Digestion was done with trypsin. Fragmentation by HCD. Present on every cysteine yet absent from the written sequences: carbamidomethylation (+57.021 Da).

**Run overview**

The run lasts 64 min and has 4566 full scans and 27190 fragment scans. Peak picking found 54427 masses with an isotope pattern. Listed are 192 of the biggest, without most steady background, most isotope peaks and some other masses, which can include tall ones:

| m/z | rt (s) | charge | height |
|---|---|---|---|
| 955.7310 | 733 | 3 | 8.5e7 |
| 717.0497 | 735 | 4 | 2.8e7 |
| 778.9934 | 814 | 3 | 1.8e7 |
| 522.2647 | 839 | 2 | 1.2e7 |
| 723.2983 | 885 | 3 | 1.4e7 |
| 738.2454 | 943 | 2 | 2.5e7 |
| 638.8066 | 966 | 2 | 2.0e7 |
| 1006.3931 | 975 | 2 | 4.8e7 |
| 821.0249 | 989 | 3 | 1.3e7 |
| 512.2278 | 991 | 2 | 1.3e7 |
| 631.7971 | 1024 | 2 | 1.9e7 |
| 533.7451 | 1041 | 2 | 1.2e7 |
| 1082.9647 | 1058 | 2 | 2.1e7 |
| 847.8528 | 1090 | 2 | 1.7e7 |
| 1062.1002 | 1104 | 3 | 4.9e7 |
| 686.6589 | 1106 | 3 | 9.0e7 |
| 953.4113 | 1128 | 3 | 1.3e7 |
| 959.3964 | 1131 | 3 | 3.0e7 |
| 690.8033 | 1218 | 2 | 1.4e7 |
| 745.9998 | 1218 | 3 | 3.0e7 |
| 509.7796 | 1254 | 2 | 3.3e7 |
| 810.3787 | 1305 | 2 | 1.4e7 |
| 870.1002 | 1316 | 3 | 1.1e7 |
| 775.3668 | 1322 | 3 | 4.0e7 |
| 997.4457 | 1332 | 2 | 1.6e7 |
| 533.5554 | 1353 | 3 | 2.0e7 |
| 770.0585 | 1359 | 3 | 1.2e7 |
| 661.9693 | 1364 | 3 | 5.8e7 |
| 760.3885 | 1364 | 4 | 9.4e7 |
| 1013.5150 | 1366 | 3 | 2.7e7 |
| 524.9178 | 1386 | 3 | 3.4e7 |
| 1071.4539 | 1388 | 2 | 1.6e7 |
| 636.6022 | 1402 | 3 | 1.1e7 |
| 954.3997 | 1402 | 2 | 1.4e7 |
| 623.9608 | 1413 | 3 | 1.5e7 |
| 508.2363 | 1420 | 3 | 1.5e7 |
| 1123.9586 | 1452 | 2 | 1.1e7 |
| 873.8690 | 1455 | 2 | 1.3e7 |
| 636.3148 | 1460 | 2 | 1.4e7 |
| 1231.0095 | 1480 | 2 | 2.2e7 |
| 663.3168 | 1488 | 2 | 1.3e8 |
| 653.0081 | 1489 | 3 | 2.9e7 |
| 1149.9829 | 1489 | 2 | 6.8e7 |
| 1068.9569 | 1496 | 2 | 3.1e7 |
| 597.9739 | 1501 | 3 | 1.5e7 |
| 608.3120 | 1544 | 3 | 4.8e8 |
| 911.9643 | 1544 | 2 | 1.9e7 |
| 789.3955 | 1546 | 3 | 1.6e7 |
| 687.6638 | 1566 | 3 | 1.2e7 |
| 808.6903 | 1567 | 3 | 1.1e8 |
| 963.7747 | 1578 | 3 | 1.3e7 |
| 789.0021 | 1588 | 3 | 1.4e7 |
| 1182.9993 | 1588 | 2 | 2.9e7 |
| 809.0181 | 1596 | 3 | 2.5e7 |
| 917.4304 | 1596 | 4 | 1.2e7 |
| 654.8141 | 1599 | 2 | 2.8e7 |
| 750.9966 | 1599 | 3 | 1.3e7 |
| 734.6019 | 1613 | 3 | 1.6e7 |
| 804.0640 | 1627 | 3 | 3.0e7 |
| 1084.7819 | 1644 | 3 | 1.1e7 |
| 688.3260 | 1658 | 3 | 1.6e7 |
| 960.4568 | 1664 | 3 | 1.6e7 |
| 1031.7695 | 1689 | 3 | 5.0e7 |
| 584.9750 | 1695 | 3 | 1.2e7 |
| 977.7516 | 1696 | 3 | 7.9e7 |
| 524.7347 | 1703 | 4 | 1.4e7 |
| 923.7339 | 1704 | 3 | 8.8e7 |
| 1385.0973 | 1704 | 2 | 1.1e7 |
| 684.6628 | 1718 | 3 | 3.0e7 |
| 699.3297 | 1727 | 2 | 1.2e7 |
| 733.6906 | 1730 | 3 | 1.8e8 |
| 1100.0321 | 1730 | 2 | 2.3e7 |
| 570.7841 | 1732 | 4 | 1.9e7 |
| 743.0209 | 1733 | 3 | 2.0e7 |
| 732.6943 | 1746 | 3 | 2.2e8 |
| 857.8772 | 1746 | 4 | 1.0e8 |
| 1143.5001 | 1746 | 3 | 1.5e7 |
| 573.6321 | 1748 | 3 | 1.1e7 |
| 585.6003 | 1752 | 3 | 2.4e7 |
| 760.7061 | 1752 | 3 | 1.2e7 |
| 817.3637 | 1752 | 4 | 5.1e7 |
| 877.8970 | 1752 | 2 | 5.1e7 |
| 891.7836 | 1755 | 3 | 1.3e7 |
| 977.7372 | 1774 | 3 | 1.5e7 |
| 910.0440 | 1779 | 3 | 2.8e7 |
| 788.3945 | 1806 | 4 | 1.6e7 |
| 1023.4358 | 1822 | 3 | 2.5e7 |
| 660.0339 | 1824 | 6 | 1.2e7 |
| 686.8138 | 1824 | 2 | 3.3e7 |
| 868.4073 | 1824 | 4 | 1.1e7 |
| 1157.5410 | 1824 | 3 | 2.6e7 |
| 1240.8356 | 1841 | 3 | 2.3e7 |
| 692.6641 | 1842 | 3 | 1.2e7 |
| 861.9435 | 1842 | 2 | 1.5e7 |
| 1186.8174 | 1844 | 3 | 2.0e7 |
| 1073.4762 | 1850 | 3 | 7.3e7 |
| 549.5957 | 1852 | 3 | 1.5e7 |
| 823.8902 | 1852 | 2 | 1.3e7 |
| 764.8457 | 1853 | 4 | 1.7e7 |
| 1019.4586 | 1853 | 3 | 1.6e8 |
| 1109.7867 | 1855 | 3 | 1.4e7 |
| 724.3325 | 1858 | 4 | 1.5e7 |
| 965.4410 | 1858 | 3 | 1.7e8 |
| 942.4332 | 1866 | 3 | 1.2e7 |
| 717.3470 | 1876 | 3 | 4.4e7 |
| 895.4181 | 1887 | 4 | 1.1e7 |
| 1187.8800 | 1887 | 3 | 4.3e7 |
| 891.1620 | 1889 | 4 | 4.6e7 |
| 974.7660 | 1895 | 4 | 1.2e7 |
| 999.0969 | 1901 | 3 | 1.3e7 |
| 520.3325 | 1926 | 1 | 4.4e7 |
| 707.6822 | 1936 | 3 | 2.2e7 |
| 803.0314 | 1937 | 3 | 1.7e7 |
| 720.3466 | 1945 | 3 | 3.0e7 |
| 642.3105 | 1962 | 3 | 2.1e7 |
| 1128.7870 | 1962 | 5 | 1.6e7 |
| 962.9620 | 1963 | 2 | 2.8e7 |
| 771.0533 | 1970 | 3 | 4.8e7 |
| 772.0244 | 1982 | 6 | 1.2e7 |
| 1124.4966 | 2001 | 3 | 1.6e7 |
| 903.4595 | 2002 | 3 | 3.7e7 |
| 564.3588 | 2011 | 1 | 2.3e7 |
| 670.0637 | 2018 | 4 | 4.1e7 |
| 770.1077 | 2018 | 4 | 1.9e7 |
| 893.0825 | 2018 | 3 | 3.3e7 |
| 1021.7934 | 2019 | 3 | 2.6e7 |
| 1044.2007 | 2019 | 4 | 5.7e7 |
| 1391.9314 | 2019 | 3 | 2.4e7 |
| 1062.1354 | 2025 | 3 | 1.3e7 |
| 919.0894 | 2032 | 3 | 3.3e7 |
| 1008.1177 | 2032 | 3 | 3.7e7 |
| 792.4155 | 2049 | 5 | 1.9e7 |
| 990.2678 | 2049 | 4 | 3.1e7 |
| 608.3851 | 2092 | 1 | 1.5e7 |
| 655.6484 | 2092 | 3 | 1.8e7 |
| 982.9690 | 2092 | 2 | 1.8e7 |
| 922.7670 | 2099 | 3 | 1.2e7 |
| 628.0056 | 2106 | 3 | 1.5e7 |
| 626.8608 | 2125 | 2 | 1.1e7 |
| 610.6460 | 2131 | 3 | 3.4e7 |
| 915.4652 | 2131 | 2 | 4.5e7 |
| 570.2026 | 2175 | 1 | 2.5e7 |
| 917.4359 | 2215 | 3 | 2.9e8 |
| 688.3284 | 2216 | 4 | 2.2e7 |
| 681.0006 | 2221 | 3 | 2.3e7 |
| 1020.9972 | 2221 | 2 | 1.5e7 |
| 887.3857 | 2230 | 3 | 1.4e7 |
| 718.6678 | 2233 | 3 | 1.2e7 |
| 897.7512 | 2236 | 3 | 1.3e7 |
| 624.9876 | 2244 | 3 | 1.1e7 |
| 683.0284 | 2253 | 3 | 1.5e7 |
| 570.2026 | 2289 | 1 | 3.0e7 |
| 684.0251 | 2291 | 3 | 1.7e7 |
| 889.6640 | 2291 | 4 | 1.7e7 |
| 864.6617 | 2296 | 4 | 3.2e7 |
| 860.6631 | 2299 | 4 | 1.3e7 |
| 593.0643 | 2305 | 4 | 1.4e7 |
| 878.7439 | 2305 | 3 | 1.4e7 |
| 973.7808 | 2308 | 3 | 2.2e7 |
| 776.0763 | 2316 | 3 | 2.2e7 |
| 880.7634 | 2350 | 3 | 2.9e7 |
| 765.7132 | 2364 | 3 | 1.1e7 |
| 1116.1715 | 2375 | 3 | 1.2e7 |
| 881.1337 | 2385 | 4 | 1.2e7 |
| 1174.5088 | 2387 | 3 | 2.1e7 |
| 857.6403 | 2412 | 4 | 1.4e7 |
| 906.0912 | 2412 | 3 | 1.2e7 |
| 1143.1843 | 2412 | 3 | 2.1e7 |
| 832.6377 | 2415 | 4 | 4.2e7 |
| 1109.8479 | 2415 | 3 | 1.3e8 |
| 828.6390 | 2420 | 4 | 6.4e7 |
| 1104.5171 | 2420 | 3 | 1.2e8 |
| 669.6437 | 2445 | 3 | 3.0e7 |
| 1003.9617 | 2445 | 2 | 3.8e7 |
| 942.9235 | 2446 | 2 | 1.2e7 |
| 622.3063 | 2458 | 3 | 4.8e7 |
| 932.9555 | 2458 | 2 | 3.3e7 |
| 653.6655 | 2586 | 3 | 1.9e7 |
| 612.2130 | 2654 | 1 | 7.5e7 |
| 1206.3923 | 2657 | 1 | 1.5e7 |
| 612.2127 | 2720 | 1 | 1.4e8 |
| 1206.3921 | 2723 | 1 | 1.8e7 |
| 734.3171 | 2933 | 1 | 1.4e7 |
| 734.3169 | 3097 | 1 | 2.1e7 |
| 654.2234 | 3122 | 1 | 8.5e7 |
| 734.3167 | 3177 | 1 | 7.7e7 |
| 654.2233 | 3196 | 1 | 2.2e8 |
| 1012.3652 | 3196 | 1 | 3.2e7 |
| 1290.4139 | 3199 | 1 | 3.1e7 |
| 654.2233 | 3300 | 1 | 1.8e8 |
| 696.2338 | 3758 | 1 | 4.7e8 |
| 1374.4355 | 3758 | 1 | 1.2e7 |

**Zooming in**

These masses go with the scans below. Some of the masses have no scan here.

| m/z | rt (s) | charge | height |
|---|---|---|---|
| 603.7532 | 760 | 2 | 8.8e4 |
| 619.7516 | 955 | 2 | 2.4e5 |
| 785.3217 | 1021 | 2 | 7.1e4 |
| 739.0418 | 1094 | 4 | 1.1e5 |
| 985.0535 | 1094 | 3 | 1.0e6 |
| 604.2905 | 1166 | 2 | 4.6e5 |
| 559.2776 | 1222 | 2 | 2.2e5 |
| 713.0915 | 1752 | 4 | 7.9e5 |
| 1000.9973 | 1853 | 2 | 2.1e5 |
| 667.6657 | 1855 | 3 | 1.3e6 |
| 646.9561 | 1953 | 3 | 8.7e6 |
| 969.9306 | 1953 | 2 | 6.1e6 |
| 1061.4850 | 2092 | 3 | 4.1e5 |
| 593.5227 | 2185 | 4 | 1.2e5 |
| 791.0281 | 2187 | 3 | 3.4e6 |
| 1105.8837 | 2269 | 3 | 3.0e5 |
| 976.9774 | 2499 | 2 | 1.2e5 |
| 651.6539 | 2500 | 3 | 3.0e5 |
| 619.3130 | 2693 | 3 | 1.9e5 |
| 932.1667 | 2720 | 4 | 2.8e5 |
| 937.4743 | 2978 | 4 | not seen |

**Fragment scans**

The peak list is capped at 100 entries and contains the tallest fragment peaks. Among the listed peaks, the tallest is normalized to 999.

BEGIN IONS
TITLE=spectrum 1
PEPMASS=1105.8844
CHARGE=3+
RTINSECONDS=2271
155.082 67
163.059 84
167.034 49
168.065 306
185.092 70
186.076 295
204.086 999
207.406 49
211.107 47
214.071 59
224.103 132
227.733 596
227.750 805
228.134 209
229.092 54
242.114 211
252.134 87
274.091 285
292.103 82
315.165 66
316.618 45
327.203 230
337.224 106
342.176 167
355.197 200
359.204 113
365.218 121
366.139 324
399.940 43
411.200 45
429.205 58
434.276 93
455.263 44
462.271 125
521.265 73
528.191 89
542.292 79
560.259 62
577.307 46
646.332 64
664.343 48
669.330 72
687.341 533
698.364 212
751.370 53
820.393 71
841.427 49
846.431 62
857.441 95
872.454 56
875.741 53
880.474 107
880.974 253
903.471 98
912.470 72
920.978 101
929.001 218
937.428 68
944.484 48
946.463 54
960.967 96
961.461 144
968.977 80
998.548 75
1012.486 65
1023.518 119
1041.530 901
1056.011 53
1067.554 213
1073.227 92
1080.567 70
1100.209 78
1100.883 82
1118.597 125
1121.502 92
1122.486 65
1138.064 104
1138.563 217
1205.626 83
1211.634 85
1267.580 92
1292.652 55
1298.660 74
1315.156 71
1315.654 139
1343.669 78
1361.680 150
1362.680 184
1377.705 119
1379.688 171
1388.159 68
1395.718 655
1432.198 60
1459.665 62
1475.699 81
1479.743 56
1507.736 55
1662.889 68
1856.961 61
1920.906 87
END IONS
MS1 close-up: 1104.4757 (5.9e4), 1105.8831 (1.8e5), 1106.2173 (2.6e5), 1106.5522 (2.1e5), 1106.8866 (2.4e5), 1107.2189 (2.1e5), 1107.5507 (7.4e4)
Interpreted peaks: 359.204 is y3; 252.134 is y5²⁺; 687.341 is y7; 857.441 is y9; 944.484 is y10; 1041.530 is y11; 521.265 is y11²⁺; 1211.634 is y13; 1298.660 is y14; 1395.718 is y15; 698.364 is y15²⁺; 1662.889 is y18; 880.474 is y19²⁺; 1856.961 is y20; 929.001 is y20²⁺; 1012.486 is y21²⁺; 1056.011 is y22²⁺; 228.134 is b2; 342.176 is b3; 455.263 is b4; 542.292 is b5; 1118.597 is b11; 1205.626 is b12; 1292.652 is b13; 1459.665 is b14; 1920.906 is b19; 960.967 is b19²⁺; 1138.064 is b23²⁺; 1315.156 is b27²⁺; 429.205 is y4-NH3; 669.330 is y7-H2O; 1023.518 is y11-H2O; 1377.705 is y15-H2O; 211.107 is b2-NH3; 1361.680 is b14-H3PO4; 1073.227 is precursor-H3PO4³⁺; 1100.209 is precursor-NH3³⁺; 224.103 is PSG-H2O internal; 242.114 is PSG internal; 315.165 is NLS internal; 355.197 is GLPS internal; 365.218 is PPGL internal; 462.271 is PPPGL internal; 577.307 is PASHLA internal; 961.461 is b19²⁺ 13C; 1138.563 is b23²⁺ 13C; 1315.654 is b27²⁺ 13C; 1362.680 is b14-H3PO4 13C
Candidate: LNNLSPASHLASSS[Phospho]PPPGLPSGLPSGLPSGSPSR
Match probability: 90%

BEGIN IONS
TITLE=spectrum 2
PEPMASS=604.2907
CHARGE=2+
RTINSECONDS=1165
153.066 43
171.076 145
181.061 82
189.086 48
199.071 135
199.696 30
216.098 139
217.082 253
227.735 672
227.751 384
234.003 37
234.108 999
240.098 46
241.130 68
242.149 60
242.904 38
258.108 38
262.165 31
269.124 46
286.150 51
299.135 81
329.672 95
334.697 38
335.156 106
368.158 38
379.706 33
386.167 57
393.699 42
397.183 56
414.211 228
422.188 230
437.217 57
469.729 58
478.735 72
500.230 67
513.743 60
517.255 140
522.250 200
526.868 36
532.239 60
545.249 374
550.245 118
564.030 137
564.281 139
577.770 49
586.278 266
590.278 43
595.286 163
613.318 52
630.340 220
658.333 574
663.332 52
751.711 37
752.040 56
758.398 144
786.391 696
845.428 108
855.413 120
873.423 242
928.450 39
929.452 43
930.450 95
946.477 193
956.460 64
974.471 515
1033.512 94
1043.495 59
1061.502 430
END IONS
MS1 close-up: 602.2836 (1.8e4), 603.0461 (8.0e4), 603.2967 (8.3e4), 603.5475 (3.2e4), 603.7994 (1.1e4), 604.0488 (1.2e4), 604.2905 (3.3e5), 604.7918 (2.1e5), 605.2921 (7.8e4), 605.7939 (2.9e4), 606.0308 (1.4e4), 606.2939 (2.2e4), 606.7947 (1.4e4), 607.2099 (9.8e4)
Interpreted peaks: 234.108 is y2; 335.156 is y3; 422.188 is y4; 550.245 is y5; 663.332 is y6; 286.150 is b2; 414.211 is b3; 545.249 is b4; 658.333 is b5; 329.672 is b5²⁺; 786.391 is b6; 393.699 is b6²⁺; 873.423 is b7; 437.217 is b7²⁺; 974.471 is b8; 1061.502 is b9; 216.098 is y2-H2O; 217.082 is y2-NH3; 532.239 is y5-H2O; 269.124 is b2-NH3; 397.183 is b3-NH3; 855.413 is b7-H2O; 956.460 is b8-H2O; 478.735 is b8-H2O²⁺; 1043.495 is b9-H2O; 522.250 is b9-H2O²⁺; 517.255 is a4; 630.340 is a5; 758.398 is a6; 845.428 is a7; 946.477 is a8; 1033.512 is a9; 595.286 is precursor-H2O²⁺; 171.076 is ST-H2O internal; 189.086 is ST internal; 240.098 is EQ-H2O internal; 242.149 is LQ internal; 258.108 is EQ internal
Candidate: REQMLQSTSQ
Match probability: 99%

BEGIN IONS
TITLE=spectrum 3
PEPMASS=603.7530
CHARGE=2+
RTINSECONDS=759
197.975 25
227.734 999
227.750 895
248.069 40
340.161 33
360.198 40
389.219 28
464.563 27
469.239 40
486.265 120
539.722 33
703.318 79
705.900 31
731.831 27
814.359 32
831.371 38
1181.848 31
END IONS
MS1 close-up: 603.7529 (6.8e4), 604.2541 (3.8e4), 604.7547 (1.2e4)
Interpreted peaks: 486.265 is y4; 703.318 is y6; 831.371 is y7; 539.722 is y9²⁺; 469.239 is y4-NH3
Candidate: GASCQGCPNQK
Match probability: 90%

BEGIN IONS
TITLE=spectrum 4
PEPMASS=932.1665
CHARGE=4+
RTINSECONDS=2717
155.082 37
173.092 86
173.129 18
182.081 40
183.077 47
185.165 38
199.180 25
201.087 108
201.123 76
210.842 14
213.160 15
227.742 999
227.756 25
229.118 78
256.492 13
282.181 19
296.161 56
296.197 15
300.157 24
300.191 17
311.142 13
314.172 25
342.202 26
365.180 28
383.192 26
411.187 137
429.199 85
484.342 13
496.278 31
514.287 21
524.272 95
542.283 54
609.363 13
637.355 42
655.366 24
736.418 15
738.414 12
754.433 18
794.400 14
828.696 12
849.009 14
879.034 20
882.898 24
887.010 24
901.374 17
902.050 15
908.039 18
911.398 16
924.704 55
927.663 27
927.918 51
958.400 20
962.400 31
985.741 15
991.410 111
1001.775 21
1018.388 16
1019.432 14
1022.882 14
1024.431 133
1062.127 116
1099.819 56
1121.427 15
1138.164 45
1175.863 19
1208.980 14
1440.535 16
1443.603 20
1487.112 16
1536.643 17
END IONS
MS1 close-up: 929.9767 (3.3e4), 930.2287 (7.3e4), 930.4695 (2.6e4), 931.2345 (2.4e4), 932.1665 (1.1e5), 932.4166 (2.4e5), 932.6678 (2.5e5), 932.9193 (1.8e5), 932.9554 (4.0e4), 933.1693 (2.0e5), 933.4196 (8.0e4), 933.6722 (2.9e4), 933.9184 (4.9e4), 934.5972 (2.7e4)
Interpreted peaks: 182.081 is y1; 1018.388 is y17²⁺; 887.010 is y23³⁺; 924.704 is y24³⁺; 962.400 is y25³⁺; 991.410 is y26³⁺; 1024.431 is y27³⁺; 1062.127 is y28³⁺; 1099.819 is y29³⁺; 1138.164 is y30³⁺; 1175.863 is y31³⁺; 201.087 is b2; 314.172 is b3; 429.199 is b4; 542.283 is b5; 655.366 is b6; 754.433 is b7; 183.077 is b2-H2O; 296.161 is b3-H2O; 411.187 is b4-H2O; 524.272 is b5-H2O; 637.355 is b6-H2O; 736.418 is b7-H2O; 173.092 is a2; 514.287 is a5; 927.663 is precursor-H2O⁴⁺; 927.918 is precursor-NH3⁴⁺; 173.129 is SL-CO internal; 185.165 is IV-CO internal; 201.123 is SL internal; 213.160 is IV internal; 229.118 is LD internal; 282.181 is IVS-H2O internal; 300.157 is ALD internal; 300.191 is IVS internal; 342.202 is LDI internal
Candidate: EALDIIVSLLDEHGQGGNYYEDAHSCHSFQSAY
Match probability: 90%

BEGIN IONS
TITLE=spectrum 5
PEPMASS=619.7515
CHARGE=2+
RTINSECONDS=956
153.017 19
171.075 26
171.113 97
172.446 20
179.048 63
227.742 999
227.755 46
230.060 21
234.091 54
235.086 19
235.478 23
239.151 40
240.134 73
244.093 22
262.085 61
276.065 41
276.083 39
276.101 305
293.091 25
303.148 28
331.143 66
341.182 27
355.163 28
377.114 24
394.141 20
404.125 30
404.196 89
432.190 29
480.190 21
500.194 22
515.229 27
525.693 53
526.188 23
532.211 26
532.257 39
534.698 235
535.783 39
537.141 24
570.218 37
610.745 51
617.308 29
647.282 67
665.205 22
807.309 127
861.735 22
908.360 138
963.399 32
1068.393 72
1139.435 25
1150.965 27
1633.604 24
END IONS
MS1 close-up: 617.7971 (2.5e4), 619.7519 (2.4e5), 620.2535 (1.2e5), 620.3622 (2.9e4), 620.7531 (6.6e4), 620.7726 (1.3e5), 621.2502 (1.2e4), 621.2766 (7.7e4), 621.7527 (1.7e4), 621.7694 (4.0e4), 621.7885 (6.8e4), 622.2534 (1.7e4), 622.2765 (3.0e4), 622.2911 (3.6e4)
Interpreted peaks: 807.309 is y7; 908.360 is y8; 1139.435 is y10; 570.218 is y10²⁺; 331.143 is b3; 432.190 is b4; 303.148 is a3; 404.196 is a4; 610.745 is precursor-H2O²⁺
Candidate: VCATDEDGESR
Match probability: 40%
Lower-ranked matches: VCTADEDGESR, 35%
The peaks leave doubt about the order of one residue pair.

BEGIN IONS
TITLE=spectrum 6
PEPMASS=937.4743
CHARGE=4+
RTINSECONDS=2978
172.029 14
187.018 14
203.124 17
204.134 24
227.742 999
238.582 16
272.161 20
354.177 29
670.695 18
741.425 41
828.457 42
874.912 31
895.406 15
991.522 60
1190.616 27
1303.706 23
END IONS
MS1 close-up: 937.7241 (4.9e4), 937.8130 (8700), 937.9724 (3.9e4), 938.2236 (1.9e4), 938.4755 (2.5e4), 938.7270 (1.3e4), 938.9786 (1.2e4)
Interpreted peaks: 204.134 is y2; 741.425 is y7; 828.457 is y8; 991.522 is y9; 1190.616 is y11; 1303.706 is y12; 272.161 is b3
Candidate: ASLLVSNQNGNMYTSSVYGSLASVLAQYSPQQLAGK
Match probability: 60%

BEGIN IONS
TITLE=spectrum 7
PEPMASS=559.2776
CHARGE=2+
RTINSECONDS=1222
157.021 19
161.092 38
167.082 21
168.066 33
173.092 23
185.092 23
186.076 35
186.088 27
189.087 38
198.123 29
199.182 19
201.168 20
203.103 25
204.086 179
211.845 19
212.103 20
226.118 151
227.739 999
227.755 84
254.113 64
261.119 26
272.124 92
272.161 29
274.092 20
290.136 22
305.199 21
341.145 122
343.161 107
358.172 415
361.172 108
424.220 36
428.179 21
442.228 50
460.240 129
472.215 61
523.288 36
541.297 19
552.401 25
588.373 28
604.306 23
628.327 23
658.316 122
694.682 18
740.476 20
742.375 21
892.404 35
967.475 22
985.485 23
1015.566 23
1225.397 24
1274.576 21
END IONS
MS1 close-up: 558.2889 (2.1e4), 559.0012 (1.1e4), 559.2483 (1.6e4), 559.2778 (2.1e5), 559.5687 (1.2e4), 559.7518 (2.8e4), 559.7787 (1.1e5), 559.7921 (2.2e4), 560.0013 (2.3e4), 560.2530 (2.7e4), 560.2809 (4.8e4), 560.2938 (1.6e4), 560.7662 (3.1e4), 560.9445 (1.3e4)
Interpreted peaks: 261.119 is y2; 358.172 is y3; 472.215 is y4; 658.316 is y6; 189.087 is b2; 290.136 is b3; 361.172 is b4; 460.240 is b5; 341.145 is y3-NH3; 272.124 is b3-H2O; 343.161 is b4-H2O; 442.228 is b5-H2O; 541.297 is b6-H2O; 628.327 is b7-H2O; 742.375 is b8-H2O; 161.092 is a2; 272.161 is TAV internal
Candidate: STTAVVSNPQN
Match probability: 99%

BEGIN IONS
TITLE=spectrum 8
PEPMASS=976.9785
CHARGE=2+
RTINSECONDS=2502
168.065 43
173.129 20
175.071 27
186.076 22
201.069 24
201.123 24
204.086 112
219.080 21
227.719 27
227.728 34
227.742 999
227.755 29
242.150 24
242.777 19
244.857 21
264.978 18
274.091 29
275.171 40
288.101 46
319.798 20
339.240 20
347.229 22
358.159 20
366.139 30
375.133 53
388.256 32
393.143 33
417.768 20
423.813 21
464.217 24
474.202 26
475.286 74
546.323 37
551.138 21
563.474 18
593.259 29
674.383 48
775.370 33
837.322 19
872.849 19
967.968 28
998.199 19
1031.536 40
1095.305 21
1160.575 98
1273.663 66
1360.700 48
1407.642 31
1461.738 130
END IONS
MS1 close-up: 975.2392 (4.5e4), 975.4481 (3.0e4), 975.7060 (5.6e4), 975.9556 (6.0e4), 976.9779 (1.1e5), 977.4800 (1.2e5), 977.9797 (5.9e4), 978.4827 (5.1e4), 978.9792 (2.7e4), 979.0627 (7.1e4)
Interpreted peaks: 275.171 is y2; 388.256 is y3; 475.286 is y4; 546.323 is y5; 674.383 is y6; 1031.536 is y9; 1160.575 is y10; 1273.663 is y11; 1360.700 is y12; 1461.738 is y13; 175.071 is b2; 393.143 is b4; 593.259 is b6; 1407.642 is b13; 288.101 is b3-H2O; 375.133 is b4-H2O; 474.202 is b5-H2O; 775.370 is b8-H2O; 967.968 is precursor-H2O²⁺; 358.159 is LED internal
Candidate: SSMSVTSLEDELQASIQK
Match probability: 99%

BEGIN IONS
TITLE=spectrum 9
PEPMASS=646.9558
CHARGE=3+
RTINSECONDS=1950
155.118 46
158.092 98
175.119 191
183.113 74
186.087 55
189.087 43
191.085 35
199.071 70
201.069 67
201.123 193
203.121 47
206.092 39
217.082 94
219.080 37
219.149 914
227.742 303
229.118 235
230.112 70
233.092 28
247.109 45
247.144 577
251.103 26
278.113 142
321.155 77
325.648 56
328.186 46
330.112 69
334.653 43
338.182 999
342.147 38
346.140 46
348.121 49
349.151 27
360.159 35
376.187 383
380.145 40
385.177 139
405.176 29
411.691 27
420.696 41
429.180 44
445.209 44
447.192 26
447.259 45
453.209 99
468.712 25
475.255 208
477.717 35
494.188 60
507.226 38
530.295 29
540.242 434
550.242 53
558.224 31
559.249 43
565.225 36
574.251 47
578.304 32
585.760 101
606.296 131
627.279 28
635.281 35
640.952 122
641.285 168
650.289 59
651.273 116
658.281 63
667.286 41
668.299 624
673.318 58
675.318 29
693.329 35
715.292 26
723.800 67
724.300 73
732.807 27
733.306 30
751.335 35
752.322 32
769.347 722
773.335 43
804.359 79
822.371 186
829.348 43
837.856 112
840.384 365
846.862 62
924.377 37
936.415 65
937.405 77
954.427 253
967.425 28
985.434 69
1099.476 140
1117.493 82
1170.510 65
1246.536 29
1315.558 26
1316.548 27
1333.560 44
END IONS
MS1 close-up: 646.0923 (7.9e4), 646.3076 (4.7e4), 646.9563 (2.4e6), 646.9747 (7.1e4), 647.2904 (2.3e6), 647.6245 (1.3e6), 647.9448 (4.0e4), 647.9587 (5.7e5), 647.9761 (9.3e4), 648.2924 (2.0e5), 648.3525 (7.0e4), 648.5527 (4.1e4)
Interpreted peaks: 175.119 is y1; 338.182 is y2; 453.209 is y3; 540.242 is y4; 668.299 is y5; 334.653 is y5²⁺; 769.347 is y6; 385.177 is y6²⁺; 840.384 is y7; 420.696 is y7²⁺; 954.427 is y8; 477.717 is y8²⁺; 1117.493 is y9; 559.249 is y9²⁺; 1246.536 is y10; 1333.560 is y11; 667.286 is y11²⁺; 732.807 is y12²⁺; 846.862 is y14²⁺; 247.144 is b2; 376.187 is b3; 475.255 is b4; 606.296 is b5; 693.329 is b6; 822.371 is b7; 985.434 is b8; 1099.476 is b9; 1170.510 is b10; 158.092 is y1-NH3; 321.155 is y2-NH3; 650.289 is y5-H2O; 651.273 is y5-NH3; 325.648 is y5-H2O²⁺; 751.335 is y6-H2O; 752.322 is y6-NH3; 411.691 is y7-H2O²⁺; 936.415 is y8-H2O; 937.405 is y8-NH3; 468.712 is y8-H2O²⁺; 550.242 is y9-H2O²⁺; 1315.558 is y11-H2O; 1316.548 is y11-NH3; 658.281 is y11-H2O²⁺; 723.800 is y12-H2O²⁺; 724.300 is y12-NH3²⁺; 773.335 is y13-H2O²⁺; 837.856 is y14-H2O²⁺; 675.318 is b6-H2O; 804.359 is b7-H2O; 967.425 is b8-H2O; 219.149 is a2; 447.259 is a4; 578.304 is a5; 640.952 is precursor-H2O³⁺; 641.285 is precursor-NH3³⁺; 186.087 is NA internal; 189.087 is SE-CO internal; 191.085 is MS-CO internal; 199.071 is SE-H2O internal; 201.069 is MS-H2O internal; 201.123 is VE-CO internal; 217.082 is SE internal; 219.080 is MS internal; 229.118 is VE internal; 230.112 is TQ internal; 278.113 is YN internal; 328.186 is VEV internal; 330.112 is MSE-H2O internal; 342.147 is EVM-H2O internal; 348.121 is MSE internal; 349.151 is YNA internal; 360.159 is EVM internal; 380.145 is SEY internal; 447.192 is EVMS internal; 494.188 is SEYN internal; 733.306 is y12²⁺ 13C
Candidate: FVEVMSEYNATQSDYR
Match probability: 99%

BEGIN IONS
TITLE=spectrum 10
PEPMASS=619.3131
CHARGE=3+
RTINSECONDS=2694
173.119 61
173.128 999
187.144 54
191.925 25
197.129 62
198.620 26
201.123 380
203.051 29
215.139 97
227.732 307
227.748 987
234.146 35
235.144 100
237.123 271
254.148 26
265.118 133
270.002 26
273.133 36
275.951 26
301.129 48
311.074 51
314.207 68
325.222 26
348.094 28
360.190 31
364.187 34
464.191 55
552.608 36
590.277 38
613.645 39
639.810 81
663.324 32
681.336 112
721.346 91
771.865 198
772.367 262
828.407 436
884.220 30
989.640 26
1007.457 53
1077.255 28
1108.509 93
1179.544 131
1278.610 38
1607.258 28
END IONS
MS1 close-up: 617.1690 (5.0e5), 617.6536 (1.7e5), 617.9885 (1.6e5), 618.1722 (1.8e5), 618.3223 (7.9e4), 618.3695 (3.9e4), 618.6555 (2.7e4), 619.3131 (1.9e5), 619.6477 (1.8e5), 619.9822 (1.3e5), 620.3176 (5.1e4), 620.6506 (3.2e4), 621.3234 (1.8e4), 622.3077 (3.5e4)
Interpreted peaks: 234.146 is y2; 681.336 is y5; 1007.457 is y7; 1108.509 is y8; 1179.544 is y9; 590.277 is y9²⁺; 1278.610 is y10; 639.810 is y10²⁺; 721.346 is y11²⁺; 771.865 is y12²⁺; 828.407 is y13²⁺; 552.608 is y13³⁺; 201.123 is b2; 314.207 is b3; 364.187 is y3-NH3; 663.324 is y5-H2O; 173.128 is a2; 187.144 is IT-CO internal; 197.129 is IT-H2O internal; 215.139 is IT internal; 237.123 is TY-CO internal; 265.118 is TY internal; 273.133 is YH-CO internal; 301.129 is YH internal; 464.191 is YYH internal; 772.367 is y12²⁺ 13C
Candidate: SIITYVATYYHYFSK
Match probability: 99%

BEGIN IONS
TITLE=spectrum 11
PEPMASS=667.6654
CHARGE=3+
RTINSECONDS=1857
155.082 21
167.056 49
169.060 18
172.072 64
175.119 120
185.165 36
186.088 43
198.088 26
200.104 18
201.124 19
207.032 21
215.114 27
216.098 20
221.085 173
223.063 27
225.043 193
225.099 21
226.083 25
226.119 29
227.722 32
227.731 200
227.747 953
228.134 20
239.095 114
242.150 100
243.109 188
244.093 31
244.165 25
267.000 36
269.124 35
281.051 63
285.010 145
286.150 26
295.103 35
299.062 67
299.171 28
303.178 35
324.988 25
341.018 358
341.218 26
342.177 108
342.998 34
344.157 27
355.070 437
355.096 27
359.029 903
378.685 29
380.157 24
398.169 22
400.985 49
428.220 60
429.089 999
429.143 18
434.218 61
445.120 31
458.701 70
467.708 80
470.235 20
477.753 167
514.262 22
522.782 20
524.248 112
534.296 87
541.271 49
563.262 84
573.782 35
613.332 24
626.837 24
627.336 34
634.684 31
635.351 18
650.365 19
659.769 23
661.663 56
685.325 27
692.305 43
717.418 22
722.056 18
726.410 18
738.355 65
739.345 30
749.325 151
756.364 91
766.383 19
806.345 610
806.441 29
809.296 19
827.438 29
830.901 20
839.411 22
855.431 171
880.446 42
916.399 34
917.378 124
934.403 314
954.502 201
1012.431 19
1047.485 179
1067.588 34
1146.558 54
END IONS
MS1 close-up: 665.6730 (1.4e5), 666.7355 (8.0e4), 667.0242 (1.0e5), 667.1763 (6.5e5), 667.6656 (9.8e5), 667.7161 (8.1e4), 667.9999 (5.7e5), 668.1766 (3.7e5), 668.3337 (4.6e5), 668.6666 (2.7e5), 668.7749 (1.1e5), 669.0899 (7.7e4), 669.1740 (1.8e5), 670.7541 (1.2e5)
Interpreted peaks: 175.119 is y1; 303.178 is y2; 434.218 is y3; 563.262 is y4; 692.305 is y5; 749.325 is y6; 806.345 is y7; 934.403 is y8; 467.708 is y8²⁺; 1047.485 is y9; 524.248 is y9²⁺; 1146.558 is y10; 573.782 is y10²⁺; 766.383 is y15²⁺; 172.072 is b2; 243.109 is b3; 342.177 is b4; 470.235 is b5; 541.271 is b6; 685.325 is b8; 756.364 is b9; 855.431 is b10; 954.502 is b11; 1067.588 is b12; 286.150 is y2-NH3; 916.399 is y8-H2O; 917.378 is y8-NH3; 458.701 is y8-H2O²⁺; 225.099 is b3-H2O; 226.083 is b3-NH3; 738.355 is b9-H2O; 739.345 is b9-NH3; 215.114 is a3; 827.438 is a10; 661.663 is precursor-H2O³⁺; 198.088 is AGS-H2O internal; 216.098 is AGS internal; 228.134 is GAV internal; 244.093 is GGE internal; 299.171 is AVQ internal; 341.218 is VLQ internal; 344.157 is QAGS internal
Candidate: NGAVQAGSAVVLQGGEEMQR
Match probability: 99%

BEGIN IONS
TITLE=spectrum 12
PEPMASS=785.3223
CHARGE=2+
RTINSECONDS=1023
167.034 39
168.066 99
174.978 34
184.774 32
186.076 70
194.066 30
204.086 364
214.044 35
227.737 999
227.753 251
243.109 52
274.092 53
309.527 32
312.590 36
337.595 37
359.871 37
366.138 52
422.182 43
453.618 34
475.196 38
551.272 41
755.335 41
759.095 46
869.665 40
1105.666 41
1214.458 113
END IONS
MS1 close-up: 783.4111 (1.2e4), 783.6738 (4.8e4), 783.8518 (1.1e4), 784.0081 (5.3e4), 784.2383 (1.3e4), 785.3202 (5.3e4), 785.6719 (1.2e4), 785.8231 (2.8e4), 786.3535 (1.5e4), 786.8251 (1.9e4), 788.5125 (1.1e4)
Interpreted peaks: 422.182 is y3; 1214.458 is y10; 243.109 is b3; 475.196 is y8-H2O²⁺
Candidate: GGQISCSTNQDSCR
Match probability: 60%

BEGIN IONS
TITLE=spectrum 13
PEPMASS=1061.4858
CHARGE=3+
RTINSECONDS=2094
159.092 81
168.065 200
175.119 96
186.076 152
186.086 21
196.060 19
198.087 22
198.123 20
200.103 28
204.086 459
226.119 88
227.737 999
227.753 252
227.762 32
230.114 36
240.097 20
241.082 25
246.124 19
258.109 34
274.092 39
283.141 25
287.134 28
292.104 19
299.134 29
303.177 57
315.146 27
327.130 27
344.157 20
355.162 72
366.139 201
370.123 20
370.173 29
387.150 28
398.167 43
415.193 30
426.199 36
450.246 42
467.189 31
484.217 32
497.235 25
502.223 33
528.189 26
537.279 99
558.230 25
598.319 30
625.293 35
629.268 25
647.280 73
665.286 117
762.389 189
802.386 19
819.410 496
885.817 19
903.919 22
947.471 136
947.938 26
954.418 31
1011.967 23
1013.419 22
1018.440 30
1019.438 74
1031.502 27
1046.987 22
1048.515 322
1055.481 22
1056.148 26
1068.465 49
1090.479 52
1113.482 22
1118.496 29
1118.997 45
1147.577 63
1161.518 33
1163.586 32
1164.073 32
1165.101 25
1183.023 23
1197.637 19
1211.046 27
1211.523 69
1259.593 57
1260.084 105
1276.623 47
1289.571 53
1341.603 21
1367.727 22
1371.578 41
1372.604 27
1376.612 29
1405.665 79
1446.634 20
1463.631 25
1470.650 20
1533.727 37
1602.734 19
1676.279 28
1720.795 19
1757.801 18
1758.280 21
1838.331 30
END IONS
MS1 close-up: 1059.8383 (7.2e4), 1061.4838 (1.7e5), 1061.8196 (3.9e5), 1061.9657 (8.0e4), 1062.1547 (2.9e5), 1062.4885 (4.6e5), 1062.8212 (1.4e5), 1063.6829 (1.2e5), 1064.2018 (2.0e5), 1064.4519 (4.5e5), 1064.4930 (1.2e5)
Interpreted peaks: 175.119 is y1; 303.177 is y2; 450.246 is y3; 537.279 is y4; 762.389 is y6; 819.410 is y7; 947.471 is y8; 1048.515 is y9; 1147.577 is y10; 1276.623 is y11; 1405.665 is y12; 1533.727 is y13; 903.919 is y15²⁺; 1046.987 is y18²⁺; 1211.046 is y21²⁺; 1259.593 is y22²⁺; 186.086 is b2; 344.157 is b4; 415.193 is b5; 502.223 is b6; 665.286 is b7; 1019.438 is b10; 1090.479 is b11; 1161.518 is b12; 1289.571 is b13; 1376.612 is b14; 1463.631 is b15; 802.386 is y7-NH3; 1031.502 is y9-NH3; 327.130 is b4-NH3; 398.167 is b5-NH3; 484.217 is b6-H2O; 647.280 is b7-H2O; 1055.481 is precursor-H2O³⁺; 230.114 is SAA internal; 283.141 is QGP internal; 287.134 is AQS internal; 355.162 is PQE internal; 370.173 is GPQS internal; 387.150 is QEE internal; 426.199 is PQEA internal; 497.235 is PQEAA internal; 625.293 is PQEAAQ internal; 159.092 is immonium W; 1260.084 is y22²⁺ 13C
Candidate: QGSAASYPQEAAQSSWQEEVTQGPQSFQR
Match probability: 99%

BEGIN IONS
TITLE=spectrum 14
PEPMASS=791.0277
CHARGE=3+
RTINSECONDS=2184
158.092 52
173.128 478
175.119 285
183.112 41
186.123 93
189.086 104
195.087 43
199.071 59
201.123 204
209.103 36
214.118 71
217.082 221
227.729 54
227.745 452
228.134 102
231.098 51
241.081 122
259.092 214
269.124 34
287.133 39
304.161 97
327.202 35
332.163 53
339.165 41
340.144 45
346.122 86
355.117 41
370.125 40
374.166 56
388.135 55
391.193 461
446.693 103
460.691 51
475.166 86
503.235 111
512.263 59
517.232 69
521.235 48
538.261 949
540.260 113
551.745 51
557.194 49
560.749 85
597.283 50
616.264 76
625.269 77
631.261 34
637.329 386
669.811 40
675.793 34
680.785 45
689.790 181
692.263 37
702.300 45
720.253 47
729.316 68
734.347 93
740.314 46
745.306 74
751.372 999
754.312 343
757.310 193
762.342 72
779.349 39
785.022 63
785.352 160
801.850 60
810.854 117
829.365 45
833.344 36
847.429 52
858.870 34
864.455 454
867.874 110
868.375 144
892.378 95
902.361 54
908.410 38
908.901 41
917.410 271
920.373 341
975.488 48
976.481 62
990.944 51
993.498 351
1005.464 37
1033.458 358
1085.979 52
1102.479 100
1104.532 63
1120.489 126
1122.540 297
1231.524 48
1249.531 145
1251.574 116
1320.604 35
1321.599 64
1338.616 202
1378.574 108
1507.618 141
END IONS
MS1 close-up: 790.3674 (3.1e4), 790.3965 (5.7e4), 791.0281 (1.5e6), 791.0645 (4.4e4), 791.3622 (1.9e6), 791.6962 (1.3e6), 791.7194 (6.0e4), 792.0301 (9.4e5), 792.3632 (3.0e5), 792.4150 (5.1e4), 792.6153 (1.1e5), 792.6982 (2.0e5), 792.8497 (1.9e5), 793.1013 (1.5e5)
Interpreted peaks: 175.119 is y1; 304.161 is y2; 391.193 is y3; 538.261 is y4; 637.329 is y5; 751.372 is y6; 864.455 is y7; 993.498 is y8; 1122.540 is y9; 1251.574 is y10; 1338.616 is y11; 669.811 is y11²⁺; 1085.979 is y18²⁺; 201.123 is b2; 332.163 is b3; 540.260 is b5; 597.283 is b6; 757.310 is b7; 920.373 is b8; 460.691 is b8²⁺; 1033.458 is b9; 517.232 is b9²⁺; 1120.489 is b10; 560.749 is b10²⁺; 1249.531 is b11; 625.269 is b11²⁺; 1378.574 is b12; 689.790 is b12²⁺; 1507.618 is b13; 754.312 is b13²⁺; 810.854 is b14²⁺; 867.874 is b15²⁺; 917.410 is b16²⁺; 990.944 is b17²⁺; 158.092 is y1-NH3; 287.133 is y2-NH3; 374.166 is y3-NH3; 521.235 is y4-NH3; 734.347 is y6-NH3; 847.429 is y7-NH3; 975.488 is y8-H2O; 976.481 is y8-NH3; 1104.532 is y9-H2O; 1320.604 is y11-H2O; 1321.599 is y11-NH3; 183.112 is b2-H2O; 902.361 is b8-H2O; 1102.479 is b10-H2O; 551.745 is b10-H2O²⁺; 1231.524 is b11-H2O; 616.264 is b11-H2O²⁺; 680.785 is b12-H2O²⁺; 745.306 is b13-H2O²⁺; 801.850 is b14-H2O²⁺; 858.870 is b15-H2O²⁺; 908.410 is b16-H2O²⁺; 908.901 is b16-NH3²⁺; 173.128 is a2; 512.263 is a5; 729.316 is a7; 892.378 is a8; 1005.464 is a9; 785.022 is precursor-H2O³⁺; 785.352 is precursor-NH3³⁺; 186.123 is NV-CO internal; 189.086 is SE-CO internal; 195.087 is HG internal; 199.071 is SE-H2O internal; 209.103 is AH internal; 214.118 is NV internal; 217.082 is SE internal; 228.134 is LN internal; 231.098 is EE-CO internal; 241.081 is EE-H2O internal; 259.092 is EE internal; 327.202 is LNV internal; 340.144 is MAH internal; 346.122 is SEE internal; 355.117 is HGC internal; 370.125 is EEE-H2O internal; 388.135 is EEE internal; 475.166 is SEEE internal; 868.375 is b15²⁺ 13C
Candidate: TVMAHGCYLSEEELNVFSER
Match probability: 99%

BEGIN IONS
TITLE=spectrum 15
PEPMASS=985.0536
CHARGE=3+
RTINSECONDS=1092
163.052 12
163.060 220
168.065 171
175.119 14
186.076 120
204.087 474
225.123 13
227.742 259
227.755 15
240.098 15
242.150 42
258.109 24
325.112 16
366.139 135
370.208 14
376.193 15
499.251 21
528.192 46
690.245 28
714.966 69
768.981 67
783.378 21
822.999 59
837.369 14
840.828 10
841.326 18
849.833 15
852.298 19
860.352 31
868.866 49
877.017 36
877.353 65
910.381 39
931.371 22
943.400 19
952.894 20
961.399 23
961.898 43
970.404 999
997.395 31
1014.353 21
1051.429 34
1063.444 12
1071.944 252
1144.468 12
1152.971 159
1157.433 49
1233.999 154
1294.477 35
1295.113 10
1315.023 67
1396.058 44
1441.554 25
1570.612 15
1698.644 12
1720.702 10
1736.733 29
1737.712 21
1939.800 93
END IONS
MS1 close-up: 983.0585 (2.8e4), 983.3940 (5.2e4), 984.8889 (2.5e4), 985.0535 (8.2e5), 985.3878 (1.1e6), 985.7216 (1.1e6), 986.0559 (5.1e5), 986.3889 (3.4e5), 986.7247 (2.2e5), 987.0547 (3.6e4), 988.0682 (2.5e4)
Interpreted peaks: 175.119 is y1; 376.193 is y3; 242.150 is b2; 370.208 is b3; 499.251 is b4; 783.378 is b6; 943.400 is b7; 225.123 is b2-NH3; 168.065 is oxonium HexNAc-2H2O; 186.076 is oxonium HexNAc-H2O; 204.087 is oxonium HexNAc; 366.139 is oxonium HexHexNAc; 528.192 is oxonium Hex2HexNAc; 714.966 is Y2³⁺; 768.981 is Y3³⁺; 822.999 is Y4³⁺; 868.866 is Y0²⁺; 877.017 is Y5³⁺; 970.404 is Y1²⁺; 1071.944 is Y2²⁺; 1152.971 is Y3²⁺; 1233.999 is Y4²⁺; 1315.023 is Y5²⁺; 1736.733 is Y0; 1939.800 is Y1; 240.098 is QE-H2O internal; 258.109 is QE internal; 877.353 is Y5³⁺ 13C
Candidate: LQQEFHCCGSN[Glycan:HexNAc2Hex5]NSR
Match probability: 90%

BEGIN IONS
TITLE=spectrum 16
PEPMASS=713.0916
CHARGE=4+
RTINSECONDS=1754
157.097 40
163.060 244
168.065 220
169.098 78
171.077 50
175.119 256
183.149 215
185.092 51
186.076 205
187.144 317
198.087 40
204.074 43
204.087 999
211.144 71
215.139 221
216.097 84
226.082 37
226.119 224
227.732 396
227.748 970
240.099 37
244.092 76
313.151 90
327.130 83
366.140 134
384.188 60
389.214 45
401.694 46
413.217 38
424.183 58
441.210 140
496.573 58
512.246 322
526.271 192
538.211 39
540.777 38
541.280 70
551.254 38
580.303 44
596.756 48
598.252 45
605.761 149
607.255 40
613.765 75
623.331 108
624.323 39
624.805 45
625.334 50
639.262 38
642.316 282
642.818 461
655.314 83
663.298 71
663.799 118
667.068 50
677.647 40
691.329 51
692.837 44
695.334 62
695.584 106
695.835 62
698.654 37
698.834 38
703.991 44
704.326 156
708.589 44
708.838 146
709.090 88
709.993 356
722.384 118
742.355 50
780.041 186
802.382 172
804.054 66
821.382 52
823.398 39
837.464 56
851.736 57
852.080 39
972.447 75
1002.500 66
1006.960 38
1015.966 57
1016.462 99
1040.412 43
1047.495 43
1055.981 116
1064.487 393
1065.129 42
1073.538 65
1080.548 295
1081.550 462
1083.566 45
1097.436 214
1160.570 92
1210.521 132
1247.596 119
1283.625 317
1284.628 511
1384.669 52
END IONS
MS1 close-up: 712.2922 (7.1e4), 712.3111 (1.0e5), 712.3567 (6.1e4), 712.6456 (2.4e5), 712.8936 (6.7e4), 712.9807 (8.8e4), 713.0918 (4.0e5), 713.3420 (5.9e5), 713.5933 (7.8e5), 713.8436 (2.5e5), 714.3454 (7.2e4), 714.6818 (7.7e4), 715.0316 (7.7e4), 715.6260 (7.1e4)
Interpreted peaks: 175.119 is y1; 389.214 is y3; 526.271 is y4; 655.314 is y5; 802.382 is y6; 401.694 is y6²⁺; 1002.500 is y8; 1073.538 is y9; 1160.570 is y10; 1247.596 is y11; 1384.669 is y12; 692.837 is y12²⁺; 821.382 is y14²⁺; 972.447 is y17²⁺; 1015.966 is y18²⁺; 677.647 is y18³⁺; 1064.487 is y19²⁺; 709.993 is y19³⁺; 780.041 is y21³⁺; 851.736 is y24³⁺; 695.334 is y26⁴⁺; 169.098 is b2; 384.188 is b4; 441.210 is b5; 512.246 is b6; 722.384 is b8; 1006.960 is y18-H2O²⁺; 1055.981 is y19-NH3²⁺; 424.183 is b5-NH3; 413.217 is a5; 708.589 is precursor-H2O⁴⁺; 708.838 is precursor-NH3⁴⁺; 198.087 is SGA-H2O internal; 216.097 is SGA internal; 226.119 is GAP internal; 313.151 is PQS internal; 695.584 is y26⁴⁺ 13C; 695.835 is y26⁴⁺ 13C2; 709.090 is precursor-NH3⁴⁺ 13C; 1016.462 is y18²⁺ 13C
Candidate: APQSGAPLPSSTNEQHSSASIFEHVDR
Match probability: 99%

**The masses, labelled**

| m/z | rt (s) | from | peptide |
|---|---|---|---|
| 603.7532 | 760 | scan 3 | GASCQGCPNQK |
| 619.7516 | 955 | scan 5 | VCATDEDGESR (only a guess) |
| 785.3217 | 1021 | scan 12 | GGQISCSTNQDSCR (uncertain) |
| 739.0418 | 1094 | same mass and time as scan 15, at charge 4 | LQQEFHCCGSN[Glycan:HexNAc2Hex5]NSR |
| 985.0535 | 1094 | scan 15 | LQQEFHCCGSN[Glycan:HexNAc2Hex5]NSR |
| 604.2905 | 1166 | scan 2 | REQMLQSTSQ |
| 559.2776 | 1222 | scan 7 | STTAVVSNPQN |
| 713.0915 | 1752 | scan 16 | APQSGAPLPSSTNEQHSSASIFEHVDR |
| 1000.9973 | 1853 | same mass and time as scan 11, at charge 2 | NGAVQAGSAVVLQGGEEMQR |
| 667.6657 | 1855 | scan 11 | NGAVQAGSAVVLQGGEEMQR |
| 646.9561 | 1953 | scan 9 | FVEVMSEYNATQSDYR |
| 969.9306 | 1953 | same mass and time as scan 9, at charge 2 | FVEVMSEYNATQSDYR |
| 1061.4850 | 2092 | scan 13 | QGSAASYPQEAAQSSWQEEVTQGPQSFQR |
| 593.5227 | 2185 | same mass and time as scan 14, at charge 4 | TVMAHGCYLSEEELNVFSER |
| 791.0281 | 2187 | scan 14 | TVMAHGCYLSEEELNVFSER |
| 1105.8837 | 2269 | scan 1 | LNNLSPASHLASSS[Phospho]PPPGLPSGLPSGLPSGSPSR |
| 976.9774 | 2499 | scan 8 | SSMSVTSLEDELQASIQK |
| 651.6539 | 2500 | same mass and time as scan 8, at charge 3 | SSMSVTSLEDELQASIQK |
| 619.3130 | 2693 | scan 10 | SIITYVATYYHYFSK |
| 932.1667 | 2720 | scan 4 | EALDIIVSLLDEHGQGGNYYEDAHSCHSFQSAY |
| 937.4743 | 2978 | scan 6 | ASLLVSNQNGNMYTSSVYGSLASVLAQYSPQQLAGK (uncertain) |